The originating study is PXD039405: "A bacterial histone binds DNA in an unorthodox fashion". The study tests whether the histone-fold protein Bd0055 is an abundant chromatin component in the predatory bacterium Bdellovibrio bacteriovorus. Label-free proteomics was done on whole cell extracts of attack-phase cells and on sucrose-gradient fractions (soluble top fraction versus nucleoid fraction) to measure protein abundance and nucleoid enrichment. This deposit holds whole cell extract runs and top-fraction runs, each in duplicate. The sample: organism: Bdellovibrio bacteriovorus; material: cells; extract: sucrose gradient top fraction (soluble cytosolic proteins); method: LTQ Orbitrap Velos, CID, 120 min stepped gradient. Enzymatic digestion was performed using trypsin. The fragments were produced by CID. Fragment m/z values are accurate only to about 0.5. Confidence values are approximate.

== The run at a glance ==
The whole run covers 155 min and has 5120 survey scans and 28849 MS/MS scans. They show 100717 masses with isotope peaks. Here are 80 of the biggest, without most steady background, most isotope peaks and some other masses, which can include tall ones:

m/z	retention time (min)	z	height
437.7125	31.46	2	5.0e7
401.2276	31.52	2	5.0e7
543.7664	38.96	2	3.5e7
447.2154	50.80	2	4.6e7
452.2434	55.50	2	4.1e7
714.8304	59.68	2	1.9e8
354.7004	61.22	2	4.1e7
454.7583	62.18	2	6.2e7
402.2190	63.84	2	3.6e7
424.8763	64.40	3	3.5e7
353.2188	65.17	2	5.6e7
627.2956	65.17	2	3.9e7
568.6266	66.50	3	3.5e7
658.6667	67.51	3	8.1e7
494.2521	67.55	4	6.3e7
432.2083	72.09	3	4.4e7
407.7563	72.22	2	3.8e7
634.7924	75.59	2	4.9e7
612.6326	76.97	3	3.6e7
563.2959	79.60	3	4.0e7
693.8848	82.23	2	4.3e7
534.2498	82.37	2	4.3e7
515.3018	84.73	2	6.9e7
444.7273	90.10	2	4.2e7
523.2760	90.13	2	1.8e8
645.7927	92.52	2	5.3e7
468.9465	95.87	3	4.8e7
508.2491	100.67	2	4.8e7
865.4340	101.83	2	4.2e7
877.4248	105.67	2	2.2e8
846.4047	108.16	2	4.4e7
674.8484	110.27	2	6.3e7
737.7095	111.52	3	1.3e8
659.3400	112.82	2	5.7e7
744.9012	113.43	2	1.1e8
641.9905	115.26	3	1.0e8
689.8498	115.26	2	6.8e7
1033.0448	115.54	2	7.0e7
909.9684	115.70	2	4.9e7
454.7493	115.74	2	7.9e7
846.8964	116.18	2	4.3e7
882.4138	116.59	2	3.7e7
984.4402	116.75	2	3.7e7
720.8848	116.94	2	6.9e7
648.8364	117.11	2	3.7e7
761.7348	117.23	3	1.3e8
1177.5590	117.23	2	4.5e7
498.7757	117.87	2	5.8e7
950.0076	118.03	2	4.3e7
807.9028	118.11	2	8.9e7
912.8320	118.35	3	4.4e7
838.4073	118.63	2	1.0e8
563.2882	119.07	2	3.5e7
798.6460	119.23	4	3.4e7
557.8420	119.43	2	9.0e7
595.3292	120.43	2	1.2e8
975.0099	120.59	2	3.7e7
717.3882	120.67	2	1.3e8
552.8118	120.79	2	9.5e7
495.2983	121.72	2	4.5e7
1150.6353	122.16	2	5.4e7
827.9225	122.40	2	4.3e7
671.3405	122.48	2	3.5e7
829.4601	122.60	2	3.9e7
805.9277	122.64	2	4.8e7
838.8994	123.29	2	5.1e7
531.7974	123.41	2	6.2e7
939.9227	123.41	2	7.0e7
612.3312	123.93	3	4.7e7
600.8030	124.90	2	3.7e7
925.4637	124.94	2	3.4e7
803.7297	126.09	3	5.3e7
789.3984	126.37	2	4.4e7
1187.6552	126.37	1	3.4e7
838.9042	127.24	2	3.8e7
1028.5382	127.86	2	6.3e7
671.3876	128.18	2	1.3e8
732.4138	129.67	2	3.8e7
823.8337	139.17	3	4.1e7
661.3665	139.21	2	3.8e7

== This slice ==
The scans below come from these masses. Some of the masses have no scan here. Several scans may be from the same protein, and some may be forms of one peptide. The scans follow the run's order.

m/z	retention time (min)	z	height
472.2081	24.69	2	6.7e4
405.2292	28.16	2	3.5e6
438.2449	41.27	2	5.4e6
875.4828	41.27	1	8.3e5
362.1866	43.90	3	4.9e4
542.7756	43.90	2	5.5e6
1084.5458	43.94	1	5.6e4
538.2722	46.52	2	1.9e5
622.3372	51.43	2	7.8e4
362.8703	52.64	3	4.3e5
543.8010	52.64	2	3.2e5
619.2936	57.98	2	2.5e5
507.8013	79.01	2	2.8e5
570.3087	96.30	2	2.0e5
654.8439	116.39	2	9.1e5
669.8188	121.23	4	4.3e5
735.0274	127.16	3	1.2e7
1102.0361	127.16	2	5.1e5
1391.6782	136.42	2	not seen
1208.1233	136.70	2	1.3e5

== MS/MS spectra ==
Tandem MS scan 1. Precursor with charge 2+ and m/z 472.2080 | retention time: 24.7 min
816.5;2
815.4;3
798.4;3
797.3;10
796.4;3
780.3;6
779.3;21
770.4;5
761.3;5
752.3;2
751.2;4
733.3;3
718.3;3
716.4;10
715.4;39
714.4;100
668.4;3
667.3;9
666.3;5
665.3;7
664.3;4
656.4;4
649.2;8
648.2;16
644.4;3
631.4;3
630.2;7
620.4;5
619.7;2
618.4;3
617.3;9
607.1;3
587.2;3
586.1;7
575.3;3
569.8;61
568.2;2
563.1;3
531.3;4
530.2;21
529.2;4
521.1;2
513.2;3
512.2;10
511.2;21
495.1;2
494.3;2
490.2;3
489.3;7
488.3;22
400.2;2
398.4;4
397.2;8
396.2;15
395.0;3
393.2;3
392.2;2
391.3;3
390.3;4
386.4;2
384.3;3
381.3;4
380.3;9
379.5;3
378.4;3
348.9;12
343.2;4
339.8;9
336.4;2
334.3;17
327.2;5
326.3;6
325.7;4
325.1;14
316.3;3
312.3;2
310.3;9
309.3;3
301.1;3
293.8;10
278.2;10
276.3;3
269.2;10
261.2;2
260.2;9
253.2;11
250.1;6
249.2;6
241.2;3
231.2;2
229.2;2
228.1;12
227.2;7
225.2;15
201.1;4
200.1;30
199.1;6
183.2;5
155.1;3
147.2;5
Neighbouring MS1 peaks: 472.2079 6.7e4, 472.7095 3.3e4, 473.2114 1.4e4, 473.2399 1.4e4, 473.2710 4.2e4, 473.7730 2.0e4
Fragment annotation: y1 (147.2), a2 (249.2), y2 (278.2), y5²⁺ (334.3), b3-H2O (396.2), b4-H2O (511.2), b4-H2O M+1 (512.2), b4 (529.2), y4 (530.2), y4 M+1 (531.3), b5-H2O (648.2), y5 (667.3), y5 M+1 (668.4), b6-H2O (779.3), b6-H2O M+1 (780.3), b6 (797.3), b6 M+1 (798.4)
Best hit: EFHDHMK
Estimated probability: 80%

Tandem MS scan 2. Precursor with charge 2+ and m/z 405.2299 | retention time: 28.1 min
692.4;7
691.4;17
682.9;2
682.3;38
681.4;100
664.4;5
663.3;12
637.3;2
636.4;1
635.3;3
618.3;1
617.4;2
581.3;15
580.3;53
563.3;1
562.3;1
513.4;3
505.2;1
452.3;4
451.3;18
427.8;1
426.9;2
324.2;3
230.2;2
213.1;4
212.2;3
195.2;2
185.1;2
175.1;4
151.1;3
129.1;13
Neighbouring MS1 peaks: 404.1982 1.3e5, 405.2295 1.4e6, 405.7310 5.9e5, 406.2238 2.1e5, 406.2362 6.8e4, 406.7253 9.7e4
Fragment annotation: -
Best hit: unassigned

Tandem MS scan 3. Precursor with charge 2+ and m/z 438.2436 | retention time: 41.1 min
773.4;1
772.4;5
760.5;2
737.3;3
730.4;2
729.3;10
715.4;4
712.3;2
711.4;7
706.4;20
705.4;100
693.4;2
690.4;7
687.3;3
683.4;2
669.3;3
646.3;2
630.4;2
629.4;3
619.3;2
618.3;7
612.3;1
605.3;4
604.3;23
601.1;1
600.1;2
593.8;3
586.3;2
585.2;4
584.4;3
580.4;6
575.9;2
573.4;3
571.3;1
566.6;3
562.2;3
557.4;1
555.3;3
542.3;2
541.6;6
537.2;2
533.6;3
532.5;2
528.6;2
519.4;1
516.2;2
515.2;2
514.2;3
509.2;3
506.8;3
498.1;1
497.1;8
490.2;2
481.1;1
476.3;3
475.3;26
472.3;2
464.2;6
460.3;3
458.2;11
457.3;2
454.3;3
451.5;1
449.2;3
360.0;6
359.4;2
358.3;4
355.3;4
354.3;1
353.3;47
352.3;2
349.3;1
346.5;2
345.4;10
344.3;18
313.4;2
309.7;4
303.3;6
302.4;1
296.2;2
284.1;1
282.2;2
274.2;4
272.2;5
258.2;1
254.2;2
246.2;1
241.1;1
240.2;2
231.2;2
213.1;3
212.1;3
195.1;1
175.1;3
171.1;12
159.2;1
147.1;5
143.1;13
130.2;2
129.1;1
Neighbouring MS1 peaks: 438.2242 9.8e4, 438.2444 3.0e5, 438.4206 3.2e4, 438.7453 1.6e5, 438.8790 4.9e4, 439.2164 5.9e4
Fragment annotation: a2 (143.1), y1 (147.1), b2 (171.1), b3-H2O (254.2), b3 (272.2), y3 (303.3), y7-H2O²⁺ (344.3), y7²⁺ (353.3), b5-H2O (454.3), y5-H2O (457.3), y5-NH3 (458.2), b5 (472.3), y5 (475.3), y5 M+1 (476.3), b6-H2O (555.3), b6 (573.4), y6 (604.3), y6 M+1 (605.3), y7-H2O (687.3), y7 (705.4), y7 M+1 (706.4), b8-H2O (711.4), b8-H2O M+1 (712.3), b8 (729.3), b8 M+1 (730.4)
Best hit: GITEATGVK
Estimated probability: 99%

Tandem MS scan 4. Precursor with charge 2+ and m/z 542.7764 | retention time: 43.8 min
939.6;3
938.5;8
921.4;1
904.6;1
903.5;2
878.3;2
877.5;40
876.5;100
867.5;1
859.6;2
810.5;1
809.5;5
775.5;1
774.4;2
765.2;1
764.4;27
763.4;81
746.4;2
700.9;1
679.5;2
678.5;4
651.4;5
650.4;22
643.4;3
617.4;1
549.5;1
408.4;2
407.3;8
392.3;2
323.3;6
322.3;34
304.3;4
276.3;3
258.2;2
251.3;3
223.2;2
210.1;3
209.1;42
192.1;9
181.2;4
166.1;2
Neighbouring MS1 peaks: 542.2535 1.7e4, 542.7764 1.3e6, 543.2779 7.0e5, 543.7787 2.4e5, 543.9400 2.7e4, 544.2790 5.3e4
Fragment annotation: a2 (181.2), b2-NH3 (192.1), b2 (209.1), y2-H2O (258.2), y2 (276.3), b3-H2O (304.3), b3 (322.3), y3 (407.3), y3 M+1 (408.4), y5 (650.4), y5 M+1 (651.4), b6 (678.5), b6 M+1 (679.5), y6 (763.4), y6 M+1 (764.4), b7 (809.5), b7 M+1 (810.5), y7 (876.5), y7 M+1 (877.5), b8 (938.5), b8 M+1 (939.6)
Best hit: AHILNEMEK
Estimated probability: 99%

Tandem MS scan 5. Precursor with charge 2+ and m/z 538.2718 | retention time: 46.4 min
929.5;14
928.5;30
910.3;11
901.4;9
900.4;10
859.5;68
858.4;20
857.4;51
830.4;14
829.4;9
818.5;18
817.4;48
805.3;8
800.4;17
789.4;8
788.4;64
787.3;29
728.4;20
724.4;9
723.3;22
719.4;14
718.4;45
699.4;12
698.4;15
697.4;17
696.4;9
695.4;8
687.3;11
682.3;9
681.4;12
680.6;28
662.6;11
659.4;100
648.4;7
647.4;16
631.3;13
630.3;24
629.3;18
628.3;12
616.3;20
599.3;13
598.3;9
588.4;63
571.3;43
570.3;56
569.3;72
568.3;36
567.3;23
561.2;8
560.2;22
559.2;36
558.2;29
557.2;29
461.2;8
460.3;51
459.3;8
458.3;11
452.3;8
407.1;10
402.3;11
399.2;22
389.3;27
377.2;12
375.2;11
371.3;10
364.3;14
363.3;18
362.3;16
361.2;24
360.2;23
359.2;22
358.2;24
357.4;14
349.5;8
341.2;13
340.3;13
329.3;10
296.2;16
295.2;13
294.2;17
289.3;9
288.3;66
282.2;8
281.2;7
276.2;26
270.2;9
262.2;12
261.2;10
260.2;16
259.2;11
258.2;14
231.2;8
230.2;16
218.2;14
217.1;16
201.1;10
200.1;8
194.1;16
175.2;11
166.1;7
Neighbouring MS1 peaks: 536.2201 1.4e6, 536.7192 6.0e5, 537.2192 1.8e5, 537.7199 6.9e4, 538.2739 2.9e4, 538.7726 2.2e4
Fragment annotation: y1 (175.2), b2 (217.1), y2-H2O (258.2), a3 (260.2), b3-H2O (270.2), y2 (276.2), b3 (288.3), y3-H2O (371.3), y3 (389.3), b4-H2O (399.2), y4 (460.3), y4 M+1 (461.2), y5 (588.4), b6 (616.3), y6 (659.4), b7 (687.3), y7 (788.4), y7 M+1 (789.4), b8 (800.4), y8 (859.5)
Best hit: TDAEAQALTR
Estimated probability: 99%

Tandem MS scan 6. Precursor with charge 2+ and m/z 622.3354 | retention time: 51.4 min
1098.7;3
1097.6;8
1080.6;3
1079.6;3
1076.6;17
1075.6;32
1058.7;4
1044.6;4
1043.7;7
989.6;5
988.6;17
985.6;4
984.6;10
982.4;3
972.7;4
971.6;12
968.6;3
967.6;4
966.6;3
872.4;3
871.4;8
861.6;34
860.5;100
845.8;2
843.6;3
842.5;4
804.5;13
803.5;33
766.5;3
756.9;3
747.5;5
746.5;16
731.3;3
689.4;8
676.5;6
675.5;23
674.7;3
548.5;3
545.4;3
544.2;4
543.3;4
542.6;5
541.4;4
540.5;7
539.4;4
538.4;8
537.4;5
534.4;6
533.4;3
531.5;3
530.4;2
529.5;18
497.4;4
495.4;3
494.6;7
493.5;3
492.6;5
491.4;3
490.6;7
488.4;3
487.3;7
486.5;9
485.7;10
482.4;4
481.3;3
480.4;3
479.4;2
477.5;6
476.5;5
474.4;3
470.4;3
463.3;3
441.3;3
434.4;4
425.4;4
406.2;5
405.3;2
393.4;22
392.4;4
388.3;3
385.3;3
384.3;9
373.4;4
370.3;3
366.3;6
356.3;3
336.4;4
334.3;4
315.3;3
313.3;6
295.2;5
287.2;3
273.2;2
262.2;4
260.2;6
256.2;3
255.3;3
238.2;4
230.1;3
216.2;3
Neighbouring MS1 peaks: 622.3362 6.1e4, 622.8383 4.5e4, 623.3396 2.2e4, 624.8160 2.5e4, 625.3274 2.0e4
Fragment annotation: b3-H2O (238.2), y2 (260.2), b4-H2O (366.3), y3 (373.4), b4 (384.3), b4 M+1 (385.3), y8-H2O²⁺ (393.4), b5 (441.3), y10-H2O²⁺ (485.7), y4 (487.3), y4 M+1 (488.4), y11-H2O²⁺ (529.5), y11²⁺ (538.4), y6 (675.5), y6 M+1 (676.5), y7 (746.5), y7 M+1 (747.5), y8 (803.5), y8 M+1 (804.5), y9-H2O (842.5), y9 (860.5), y9 M+1 (861.6), b10 (871.4), b10 M+1 (872.4), b11-H2O (966.6), y10-NH3 (971.6), y10-NH3 M+1 (972.7), b11 (984.6), b11 M+1 (985.6), y10 (988.6), y10 M+1 (989.6), y11 (1075.6), y11 M+1 (1076.6), b12-H2O (1079.6), b12 (1097.6), b12 M+1 (1098.7)
Best hit: APSQGGATSNILK
Estimated probability: 99%

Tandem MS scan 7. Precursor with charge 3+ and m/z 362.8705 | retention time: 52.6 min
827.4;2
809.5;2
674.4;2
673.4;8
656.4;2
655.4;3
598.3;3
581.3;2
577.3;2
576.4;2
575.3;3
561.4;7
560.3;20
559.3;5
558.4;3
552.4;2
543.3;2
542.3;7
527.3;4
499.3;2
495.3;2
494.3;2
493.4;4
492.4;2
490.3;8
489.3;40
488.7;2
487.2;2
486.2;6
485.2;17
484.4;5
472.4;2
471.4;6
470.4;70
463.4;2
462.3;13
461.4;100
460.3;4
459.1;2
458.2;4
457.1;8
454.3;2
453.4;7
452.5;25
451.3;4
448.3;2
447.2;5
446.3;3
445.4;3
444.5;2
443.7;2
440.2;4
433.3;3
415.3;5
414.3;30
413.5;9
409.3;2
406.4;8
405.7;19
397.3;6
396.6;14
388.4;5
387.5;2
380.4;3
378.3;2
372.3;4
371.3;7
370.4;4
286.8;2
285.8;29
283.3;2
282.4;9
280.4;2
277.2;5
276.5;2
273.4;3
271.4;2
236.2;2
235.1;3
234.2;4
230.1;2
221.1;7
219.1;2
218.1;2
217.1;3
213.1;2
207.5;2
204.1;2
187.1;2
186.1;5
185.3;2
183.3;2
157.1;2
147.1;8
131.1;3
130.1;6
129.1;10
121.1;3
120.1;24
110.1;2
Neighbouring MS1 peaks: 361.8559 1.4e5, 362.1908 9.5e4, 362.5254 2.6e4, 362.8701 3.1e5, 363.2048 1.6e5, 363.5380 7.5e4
Fragment annotation: H immonium (110.1), F immonium (120.1), y1-H2O (129.1), y1 (147.1), b2 (277.2), y3 (388.4), b3 or b7²⁺ (414.3), y8-H2O²⁺ (461.4), y8²⁺ (470.4), y4 (489.3), y4 M+1 (490.3), b4 (527.3), y5 (560.3), y5 M+1 (561.4), b5 (598.3), y6 (673.4), y6 M+1 (674.4), b7 (827.4)
Best hit: FEHLATQLK
Estimated probability: 99%

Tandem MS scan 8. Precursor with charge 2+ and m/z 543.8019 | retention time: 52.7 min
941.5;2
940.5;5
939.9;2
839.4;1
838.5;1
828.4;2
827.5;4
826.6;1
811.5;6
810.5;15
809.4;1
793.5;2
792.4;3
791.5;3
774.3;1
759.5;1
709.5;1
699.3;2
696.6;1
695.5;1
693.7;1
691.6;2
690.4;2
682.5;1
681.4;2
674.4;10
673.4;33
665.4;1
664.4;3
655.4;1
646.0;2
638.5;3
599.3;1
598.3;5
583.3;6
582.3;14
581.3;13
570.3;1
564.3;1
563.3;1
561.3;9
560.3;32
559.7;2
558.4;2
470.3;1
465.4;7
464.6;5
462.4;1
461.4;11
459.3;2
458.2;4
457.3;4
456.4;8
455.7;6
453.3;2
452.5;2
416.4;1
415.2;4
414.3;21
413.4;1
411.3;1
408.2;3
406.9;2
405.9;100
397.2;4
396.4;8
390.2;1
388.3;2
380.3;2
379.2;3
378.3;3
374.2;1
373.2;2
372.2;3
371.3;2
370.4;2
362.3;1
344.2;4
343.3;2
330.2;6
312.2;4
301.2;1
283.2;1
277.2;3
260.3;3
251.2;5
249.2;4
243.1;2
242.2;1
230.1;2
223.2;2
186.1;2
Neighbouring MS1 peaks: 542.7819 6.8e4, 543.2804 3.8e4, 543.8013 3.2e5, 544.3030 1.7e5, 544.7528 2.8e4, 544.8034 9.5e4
The same neutral mass as scan 7, in a different charge state and at about the same time. Shared peaks include that scan's b2, b5, b7, y3, y5 and y6.
Fragment annotation: a2 (249.2), y2 (260.3), b2 (277.2), y3 (388.3), y7²⁺ (405.9), b3 (414.3), b3 M+1 (415.2), y8-H2O²⁺ (461.4), y5 (560.3), y5 M+1 (561.3), b5 (598.3), b5 M+1 (599.3), y6 (673.4), y6 M+1 (674.4), b6 (699.3), y7 (810.5), y7 M+1 (811.5), b7 (827.5), b7 M+1 (828.4), b8 (940.5), b8 M+1 (941.5)
Best hit: FEHLATQLK
Estimated probability: 99%

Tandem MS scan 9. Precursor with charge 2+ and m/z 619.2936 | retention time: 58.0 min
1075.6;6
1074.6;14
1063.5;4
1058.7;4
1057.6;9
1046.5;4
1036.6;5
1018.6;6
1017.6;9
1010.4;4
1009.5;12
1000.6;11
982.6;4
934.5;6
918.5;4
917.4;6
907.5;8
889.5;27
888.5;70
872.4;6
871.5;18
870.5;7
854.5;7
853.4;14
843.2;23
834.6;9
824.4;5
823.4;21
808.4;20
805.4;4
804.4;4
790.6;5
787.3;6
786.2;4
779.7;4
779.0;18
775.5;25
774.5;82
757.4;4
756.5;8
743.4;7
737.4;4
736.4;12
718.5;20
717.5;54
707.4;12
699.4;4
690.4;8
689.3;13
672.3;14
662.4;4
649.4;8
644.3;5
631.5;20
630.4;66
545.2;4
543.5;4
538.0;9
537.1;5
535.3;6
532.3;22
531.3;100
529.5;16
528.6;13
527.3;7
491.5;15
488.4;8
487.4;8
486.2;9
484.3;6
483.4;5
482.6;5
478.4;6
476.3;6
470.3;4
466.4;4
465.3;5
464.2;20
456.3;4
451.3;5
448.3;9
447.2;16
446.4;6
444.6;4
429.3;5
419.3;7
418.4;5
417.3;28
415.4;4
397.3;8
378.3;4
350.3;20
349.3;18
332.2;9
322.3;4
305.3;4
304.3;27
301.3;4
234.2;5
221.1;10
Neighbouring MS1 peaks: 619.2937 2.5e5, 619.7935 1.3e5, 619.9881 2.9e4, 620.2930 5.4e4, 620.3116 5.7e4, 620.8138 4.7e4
Fragment annotation: b2 (221.1), y2 (304.3), b3-H2O (332.2), b3 (350.3), y3 (417.3), y3 M+1 (418.4), b4-NH3 (447.2), b4 (464.2), b4 M+1 (465.3), y4 (531.3), y4 M+1 (532.3), y10²⁺ (538.0), y5 (630.4), y5 M+1 (631.5), b7-H2O (689.3), y6-H2O (699.4), b7 (707.4), y6 (717.5), y6 M+1 (718.5), y7-H2O (756.5), y7 (774.5), y7 M+1 (775.5), b8-NH3 (804.4), y8-H2O (870.5), y8-NH3 (871.5), y8-NH3 M+1 (872.4), y8 (888.5), y8 M+1 (889.5), b9-NH3 (917.4), b9-NH3 M+1 (918.5), b9 (934.5), y9-NH3 (1000.6), y9 (1017.6), y9 M+1 (1018.6), b10-NH3 (1046.5), y10-NH3 (1057.6), y10-NH3 M+1 (1058.7), b10 (1063.5), y10 (1074.6), y10 M+1 (1075.6)
Best hit: YGENGSVNLER
Estimated probability: 99%

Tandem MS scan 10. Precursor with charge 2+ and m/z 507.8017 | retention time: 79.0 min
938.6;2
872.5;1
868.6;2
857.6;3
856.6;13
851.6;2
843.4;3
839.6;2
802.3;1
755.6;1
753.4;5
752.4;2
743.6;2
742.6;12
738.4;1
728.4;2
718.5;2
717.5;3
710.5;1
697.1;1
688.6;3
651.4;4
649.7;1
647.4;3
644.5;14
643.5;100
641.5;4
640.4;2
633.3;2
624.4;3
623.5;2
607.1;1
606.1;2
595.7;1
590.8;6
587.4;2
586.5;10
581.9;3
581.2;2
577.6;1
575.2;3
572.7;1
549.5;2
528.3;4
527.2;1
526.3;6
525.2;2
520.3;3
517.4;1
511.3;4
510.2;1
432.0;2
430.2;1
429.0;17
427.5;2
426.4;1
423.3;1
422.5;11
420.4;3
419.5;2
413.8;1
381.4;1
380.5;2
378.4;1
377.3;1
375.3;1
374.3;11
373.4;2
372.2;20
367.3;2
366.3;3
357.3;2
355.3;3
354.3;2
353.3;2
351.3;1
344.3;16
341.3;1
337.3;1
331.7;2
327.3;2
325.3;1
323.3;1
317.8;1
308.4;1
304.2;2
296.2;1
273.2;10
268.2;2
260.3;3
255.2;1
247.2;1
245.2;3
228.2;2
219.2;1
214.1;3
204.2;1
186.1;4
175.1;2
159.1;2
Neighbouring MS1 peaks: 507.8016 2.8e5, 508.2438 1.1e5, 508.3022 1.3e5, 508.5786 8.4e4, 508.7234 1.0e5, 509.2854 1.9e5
Fragment annotation: a3 (245.2), y2 (260.3), b3 (273.2), a4 (344.3), b4-NH3 (355.3), b4 (372.2), b4 M+1 (373.4), y3 (374.3), y3 M+1 (375.3), y8²⁺ (429.0), b6-NH3 (511.3), b6 (528.3), y5 (586.5), y5 M+1 (587.4), b7-NH3 (624.4), b7 (641.5), y6 (643.5), y6 M+1 (644.5), y7 (742.6), y7 M+1 (743.6), y8-NH3 (839.6), y8 (856.6), y8 M+1 (857.6)
Best hit: SANVGVLNLK
Estimated probability: 99%

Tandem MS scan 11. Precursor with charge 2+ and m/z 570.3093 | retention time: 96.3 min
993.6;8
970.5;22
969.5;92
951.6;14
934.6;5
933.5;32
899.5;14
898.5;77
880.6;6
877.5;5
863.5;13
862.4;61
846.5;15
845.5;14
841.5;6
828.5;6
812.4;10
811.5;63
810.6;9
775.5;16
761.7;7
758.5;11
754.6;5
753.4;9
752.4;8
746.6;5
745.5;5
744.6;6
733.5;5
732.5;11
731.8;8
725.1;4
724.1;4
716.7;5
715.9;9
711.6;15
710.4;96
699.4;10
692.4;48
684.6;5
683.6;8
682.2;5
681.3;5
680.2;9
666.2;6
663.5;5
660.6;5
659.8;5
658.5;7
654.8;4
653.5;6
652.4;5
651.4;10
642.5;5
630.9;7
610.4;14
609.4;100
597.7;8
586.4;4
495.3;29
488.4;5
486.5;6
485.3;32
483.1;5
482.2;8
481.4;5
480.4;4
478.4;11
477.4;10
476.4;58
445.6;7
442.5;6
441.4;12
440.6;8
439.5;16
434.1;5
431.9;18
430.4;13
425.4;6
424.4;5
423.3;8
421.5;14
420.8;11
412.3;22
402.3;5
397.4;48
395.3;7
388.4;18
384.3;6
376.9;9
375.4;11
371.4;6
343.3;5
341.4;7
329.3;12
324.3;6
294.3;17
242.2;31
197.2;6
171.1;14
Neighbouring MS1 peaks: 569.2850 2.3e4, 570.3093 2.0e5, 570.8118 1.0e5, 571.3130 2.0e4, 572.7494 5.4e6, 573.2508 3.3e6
Fragment annotation: b2 (171.1), b3 (242.2), y2 (294.3), b4 (329.3), a5 (402.3), b5-H2O (412.3), y3-H2O (423.3), b5 (430.4), y3 (441.4), y9²⁺ (485.3), y4-NH3 (495.3), y5 (609.4), b8 (699.4), y6 (710.4), y6 M+1 (711.6), y7 (811.5), y7 M+1 (812.4), b9-H2O (828.5), b9 (846.5), y8-H2O (880.6), y8 (898.5), y8 M+1 (899.5), y9-H2O (951.6), y9 (969.5), y9 M+1 (970.5), b10 (993.6)
Best hit: GIASTTPAFFK
Estimated probability: 99%

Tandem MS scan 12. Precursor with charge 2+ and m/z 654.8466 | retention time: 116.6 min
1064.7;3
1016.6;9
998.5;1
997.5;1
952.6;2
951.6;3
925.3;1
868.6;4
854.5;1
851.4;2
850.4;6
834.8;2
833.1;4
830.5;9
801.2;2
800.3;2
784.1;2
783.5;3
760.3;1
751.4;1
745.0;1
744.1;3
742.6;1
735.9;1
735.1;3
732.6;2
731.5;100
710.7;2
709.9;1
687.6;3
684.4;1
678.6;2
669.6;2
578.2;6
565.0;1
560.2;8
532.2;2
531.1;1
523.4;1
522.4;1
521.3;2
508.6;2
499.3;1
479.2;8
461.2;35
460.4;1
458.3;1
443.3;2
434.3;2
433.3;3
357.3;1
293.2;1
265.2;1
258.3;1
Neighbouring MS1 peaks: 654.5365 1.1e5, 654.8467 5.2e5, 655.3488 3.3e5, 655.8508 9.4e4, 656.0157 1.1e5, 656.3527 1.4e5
Fragment annotation: b3-H2O (461.2), b3 (479.2), b4-H2O (560.2), b4 (578.2), y7 (731.5), y7 M+1 (732.6), y8 (830.5), y9 (1016.6)
Best hit: EYWVPISSLSK
Estimated probability: 99%

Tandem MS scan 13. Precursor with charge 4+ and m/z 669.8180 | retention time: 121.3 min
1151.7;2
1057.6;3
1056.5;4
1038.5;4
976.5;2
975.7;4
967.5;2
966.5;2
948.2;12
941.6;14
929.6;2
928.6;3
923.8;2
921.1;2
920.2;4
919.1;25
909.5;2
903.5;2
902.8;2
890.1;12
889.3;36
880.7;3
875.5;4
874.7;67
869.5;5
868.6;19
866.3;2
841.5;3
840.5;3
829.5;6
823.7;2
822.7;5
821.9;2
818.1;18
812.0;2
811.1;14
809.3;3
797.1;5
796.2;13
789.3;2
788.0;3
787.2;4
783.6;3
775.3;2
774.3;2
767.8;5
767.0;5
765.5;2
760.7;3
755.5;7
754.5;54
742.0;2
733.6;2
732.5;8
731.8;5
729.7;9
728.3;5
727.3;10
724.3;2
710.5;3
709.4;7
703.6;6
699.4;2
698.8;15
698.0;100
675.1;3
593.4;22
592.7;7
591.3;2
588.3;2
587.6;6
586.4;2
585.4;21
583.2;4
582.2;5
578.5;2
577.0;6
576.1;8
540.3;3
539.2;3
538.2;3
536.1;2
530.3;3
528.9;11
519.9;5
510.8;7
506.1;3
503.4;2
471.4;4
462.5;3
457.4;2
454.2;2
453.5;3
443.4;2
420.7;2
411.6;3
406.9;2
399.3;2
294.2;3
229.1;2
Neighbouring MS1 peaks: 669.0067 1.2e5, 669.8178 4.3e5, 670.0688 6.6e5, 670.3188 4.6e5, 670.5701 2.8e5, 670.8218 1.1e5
Fragment annotation: y2 (294.2), b10²⁺ (528.9), b11²⁺ (585.4), y12²⁺ (698.0), b7-H2O (709.4), b7-H2O M+1 (710.5), b7 (727.3), y13²⁺ (754.5), y14²⁺ (811.1), b8 (840.5), y15²⁺ (868.6), y16²⁺ (919.1), b9 (941.6), b10-H2O (1038.5), b10 (1056.5), b10 M+1 (1057.6)
Best hit: EGDRVAVLTDILGDEDHLGDM(+15.99)DFK
Estimated probability: 90%

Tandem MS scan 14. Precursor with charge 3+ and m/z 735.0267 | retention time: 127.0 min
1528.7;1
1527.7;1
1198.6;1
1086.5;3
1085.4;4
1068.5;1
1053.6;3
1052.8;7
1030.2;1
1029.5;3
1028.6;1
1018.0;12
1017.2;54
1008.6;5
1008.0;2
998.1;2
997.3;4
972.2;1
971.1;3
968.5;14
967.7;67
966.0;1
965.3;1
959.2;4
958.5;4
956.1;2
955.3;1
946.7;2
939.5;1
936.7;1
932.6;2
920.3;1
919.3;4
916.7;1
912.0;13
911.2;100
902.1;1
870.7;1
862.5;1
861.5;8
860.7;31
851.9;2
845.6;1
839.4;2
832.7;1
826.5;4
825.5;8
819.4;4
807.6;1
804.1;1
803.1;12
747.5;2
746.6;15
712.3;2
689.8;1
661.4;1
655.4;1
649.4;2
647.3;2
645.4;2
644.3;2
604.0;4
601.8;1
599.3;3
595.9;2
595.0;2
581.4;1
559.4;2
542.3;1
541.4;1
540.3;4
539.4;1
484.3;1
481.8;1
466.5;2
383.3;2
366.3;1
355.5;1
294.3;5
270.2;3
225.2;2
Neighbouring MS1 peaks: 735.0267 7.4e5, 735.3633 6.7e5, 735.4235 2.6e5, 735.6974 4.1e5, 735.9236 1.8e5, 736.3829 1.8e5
Fragment annotation: b3 (270.2), y2 (294.3), y4 (540.3), y4 M+1 (541.4), b6 (599.3), y10²⁺ (604.0), b14²⁺ or y13²⁺ (746.6), y14²⁺ (803.1), b8 or y7 (825.5), y15²⁺ (860.7), y16²⁺ (911.2), y17-H2O²⁺ (958.5), y17²⁺ (967.7), y18-H2O²⁺ (1008.0), y18²⁺ (1017.2), b19²⁺ (1029.5), y19²⁺ (1052.8)
Best hit: VAVLTDILGDEDHLGDMDFK
Estimated probability: 99%

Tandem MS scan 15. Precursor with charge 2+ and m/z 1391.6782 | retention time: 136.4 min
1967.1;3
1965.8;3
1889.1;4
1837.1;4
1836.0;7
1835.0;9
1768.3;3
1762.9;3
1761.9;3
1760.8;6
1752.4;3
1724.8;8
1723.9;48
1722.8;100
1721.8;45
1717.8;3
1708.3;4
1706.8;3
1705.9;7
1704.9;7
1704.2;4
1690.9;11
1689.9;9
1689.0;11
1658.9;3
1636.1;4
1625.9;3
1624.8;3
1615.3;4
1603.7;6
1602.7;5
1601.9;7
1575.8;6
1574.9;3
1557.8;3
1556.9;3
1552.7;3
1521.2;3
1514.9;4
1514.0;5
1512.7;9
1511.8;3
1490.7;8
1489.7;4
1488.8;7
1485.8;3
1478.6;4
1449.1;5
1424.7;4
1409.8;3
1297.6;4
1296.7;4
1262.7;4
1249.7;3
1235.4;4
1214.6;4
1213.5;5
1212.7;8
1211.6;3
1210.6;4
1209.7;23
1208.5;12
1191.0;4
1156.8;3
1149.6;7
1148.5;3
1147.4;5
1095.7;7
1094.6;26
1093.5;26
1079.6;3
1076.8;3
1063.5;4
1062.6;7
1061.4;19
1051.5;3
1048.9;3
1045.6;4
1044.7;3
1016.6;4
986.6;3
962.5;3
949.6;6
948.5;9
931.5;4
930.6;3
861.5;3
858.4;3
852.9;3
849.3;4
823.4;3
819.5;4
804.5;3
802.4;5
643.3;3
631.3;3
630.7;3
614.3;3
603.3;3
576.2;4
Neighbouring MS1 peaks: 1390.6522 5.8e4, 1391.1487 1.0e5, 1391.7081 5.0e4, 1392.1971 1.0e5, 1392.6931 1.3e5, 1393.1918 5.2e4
Fragment annotation: -
Best hit: not identified

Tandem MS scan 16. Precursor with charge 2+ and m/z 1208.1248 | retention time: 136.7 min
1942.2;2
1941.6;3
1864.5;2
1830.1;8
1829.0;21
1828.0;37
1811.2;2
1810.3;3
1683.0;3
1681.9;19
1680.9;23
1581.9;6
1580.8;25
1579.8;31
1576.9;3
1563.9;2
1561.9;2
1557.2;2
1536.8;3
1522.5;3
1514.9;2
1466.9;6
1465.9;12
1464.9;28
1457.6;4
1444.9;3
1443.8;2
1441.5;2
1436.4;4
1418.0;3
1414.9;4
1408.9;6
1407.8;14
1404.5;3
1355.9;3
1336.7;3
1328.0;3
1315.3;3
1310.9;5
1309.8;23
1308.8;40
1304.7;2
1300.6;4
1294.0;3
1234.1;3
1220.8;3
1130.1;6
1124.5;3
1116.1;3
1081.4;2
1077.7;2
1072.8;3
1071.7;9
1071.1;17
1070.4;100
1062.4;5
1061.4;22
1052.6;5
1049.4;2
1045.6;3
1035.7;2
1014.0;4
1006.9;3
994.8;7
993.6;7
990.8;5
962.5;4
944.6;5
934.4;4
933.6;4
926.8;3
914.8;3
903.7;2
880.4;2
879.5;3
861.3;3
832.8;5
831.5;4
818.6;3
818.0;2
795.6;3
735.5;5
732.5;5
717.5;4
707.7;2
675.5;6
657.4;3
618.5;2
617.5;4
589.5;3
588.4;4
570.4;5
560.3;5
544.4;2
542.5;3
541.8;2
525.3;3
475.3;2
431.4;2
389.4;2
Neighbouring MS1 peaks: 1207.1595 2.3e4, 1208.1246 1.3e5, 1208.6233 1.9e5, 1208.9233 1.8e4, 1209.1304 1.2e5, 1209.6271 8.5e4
Fragment annotation: y3 (389.4), b4 (475.3), a5 (560.3), b5-H2O (570.4), b5 (588.4), y5 (617.5), b6-H2O (717.5), y6 (732.5), b6 (735.5), b7-H2O (818.6), y7 (879.5), b8-H2O (933.6), y8 (993.6), y19-H2O²⁺ (1061.4), y19²⁺ (1070.4), y9-NH3 (1077.7), b11 (1220.8), b12-NH3 (1304.7), y11 (1308.8), y11 M+1 (1309.8), y12 (1407.8), y12 M+1 (1408.9), y13 (1464.9), y13 M+1 (1465.9), b14 (1536.8), y14-H2O (1561.9), y14 (1579.8), y14 M+1 (1580.8), y15 (1680.9), y15 M+1 (1681.9), y16 (1828.0), y16 M+1 (1829.0)
Best hit: YLPTIFTN(+0.98)GVITTNFDEVLEK
Estimated probability: 98%

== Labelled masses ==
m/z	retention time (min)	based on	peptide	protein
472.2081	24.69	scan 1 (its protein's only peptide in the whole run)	EFHDHMK (uncertain)	MFS transporter (Q6ML38), if the peptide is right (rests on one peptide)
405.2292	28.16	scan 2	not assigned	-
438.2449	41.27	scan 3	GITEATGVK	pnp
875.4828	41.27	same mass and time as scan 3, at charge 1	GITEATGVK	pnp
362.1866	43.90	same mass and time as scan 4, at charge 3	AHILNEMEK	pnp
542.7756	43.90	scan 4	AHILNEMEK	pnp
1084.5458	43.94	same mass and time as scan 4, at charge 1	AHILNEMEK	pnp
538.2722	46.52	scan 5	TDAEAQALTR	Serine aminopeptidase S33 domain-containing protein (Q6MPH6)
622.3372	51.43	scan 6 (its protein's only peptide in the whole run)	APSQGGATSNILK	Putative 2-component transcriptional regulator (Q6MK38) (rests on one peptide)
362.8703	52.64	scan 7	FEHLATQLK	Uncharacterized protein (Q6MH60)
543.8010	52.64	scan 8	FEHLATQLK	Uncharacterized protein (Q6MH60)
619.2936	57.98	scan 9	YGENGSVNLER	Uncharacterized protein (Q6MH60)
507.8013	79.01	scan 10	SANVGVLNLK	Serine aminopeptidase S33 domain-containing protein (Q6MPH6)
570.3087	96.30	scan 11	GIASTTPAFFK	Serine aminopeptidase S33 domain-containing protein (Q6MPH6)
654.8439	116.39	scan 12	EYWVPISSLSK	Serine aminopeptidase S33 domain-containing protein (Q6MPH6)
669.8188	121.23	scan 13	EGDRVAVLTDILGDEDHLGDM(+15.99)DFK	pnp
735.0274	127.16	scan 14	VAVLTDILGDEDHLGDMDFK	pnp
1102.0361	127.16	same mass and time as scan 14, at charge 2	VAVLTDILGDEDHLGDMDFK	pnp
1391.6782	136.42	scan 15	not assigned	-
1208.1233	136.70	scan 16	YLPTIFTN(+0.98)GVITTNFDEVLEK	Uncharacterized protein (Q6MH60)

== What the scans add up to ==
- Scans 3, 4, 13 and 14: 4 peptides of Polyribonucleotide nucleotidyltransferase (pnp, Q6MMS2). These scans cover residues 474-497, 534-542 and 581-589 of its 697 residues.
- Scans 5, 10, 11 and 12: 4 peptides of Serine aminopeptidase S33 domain-containing protein (Bd0878, Q6MPH6). These scans cover residues 354-364, 408-417, 519-529 and 537-546 of its 578 residues.
- Scans 7, 8, 9 and 16: 3 peptides of Uncharacterized protein (Bd3697, Q6MH60). These scans cover residues 46-54, 217-237 and 288-298 of its 395 residues.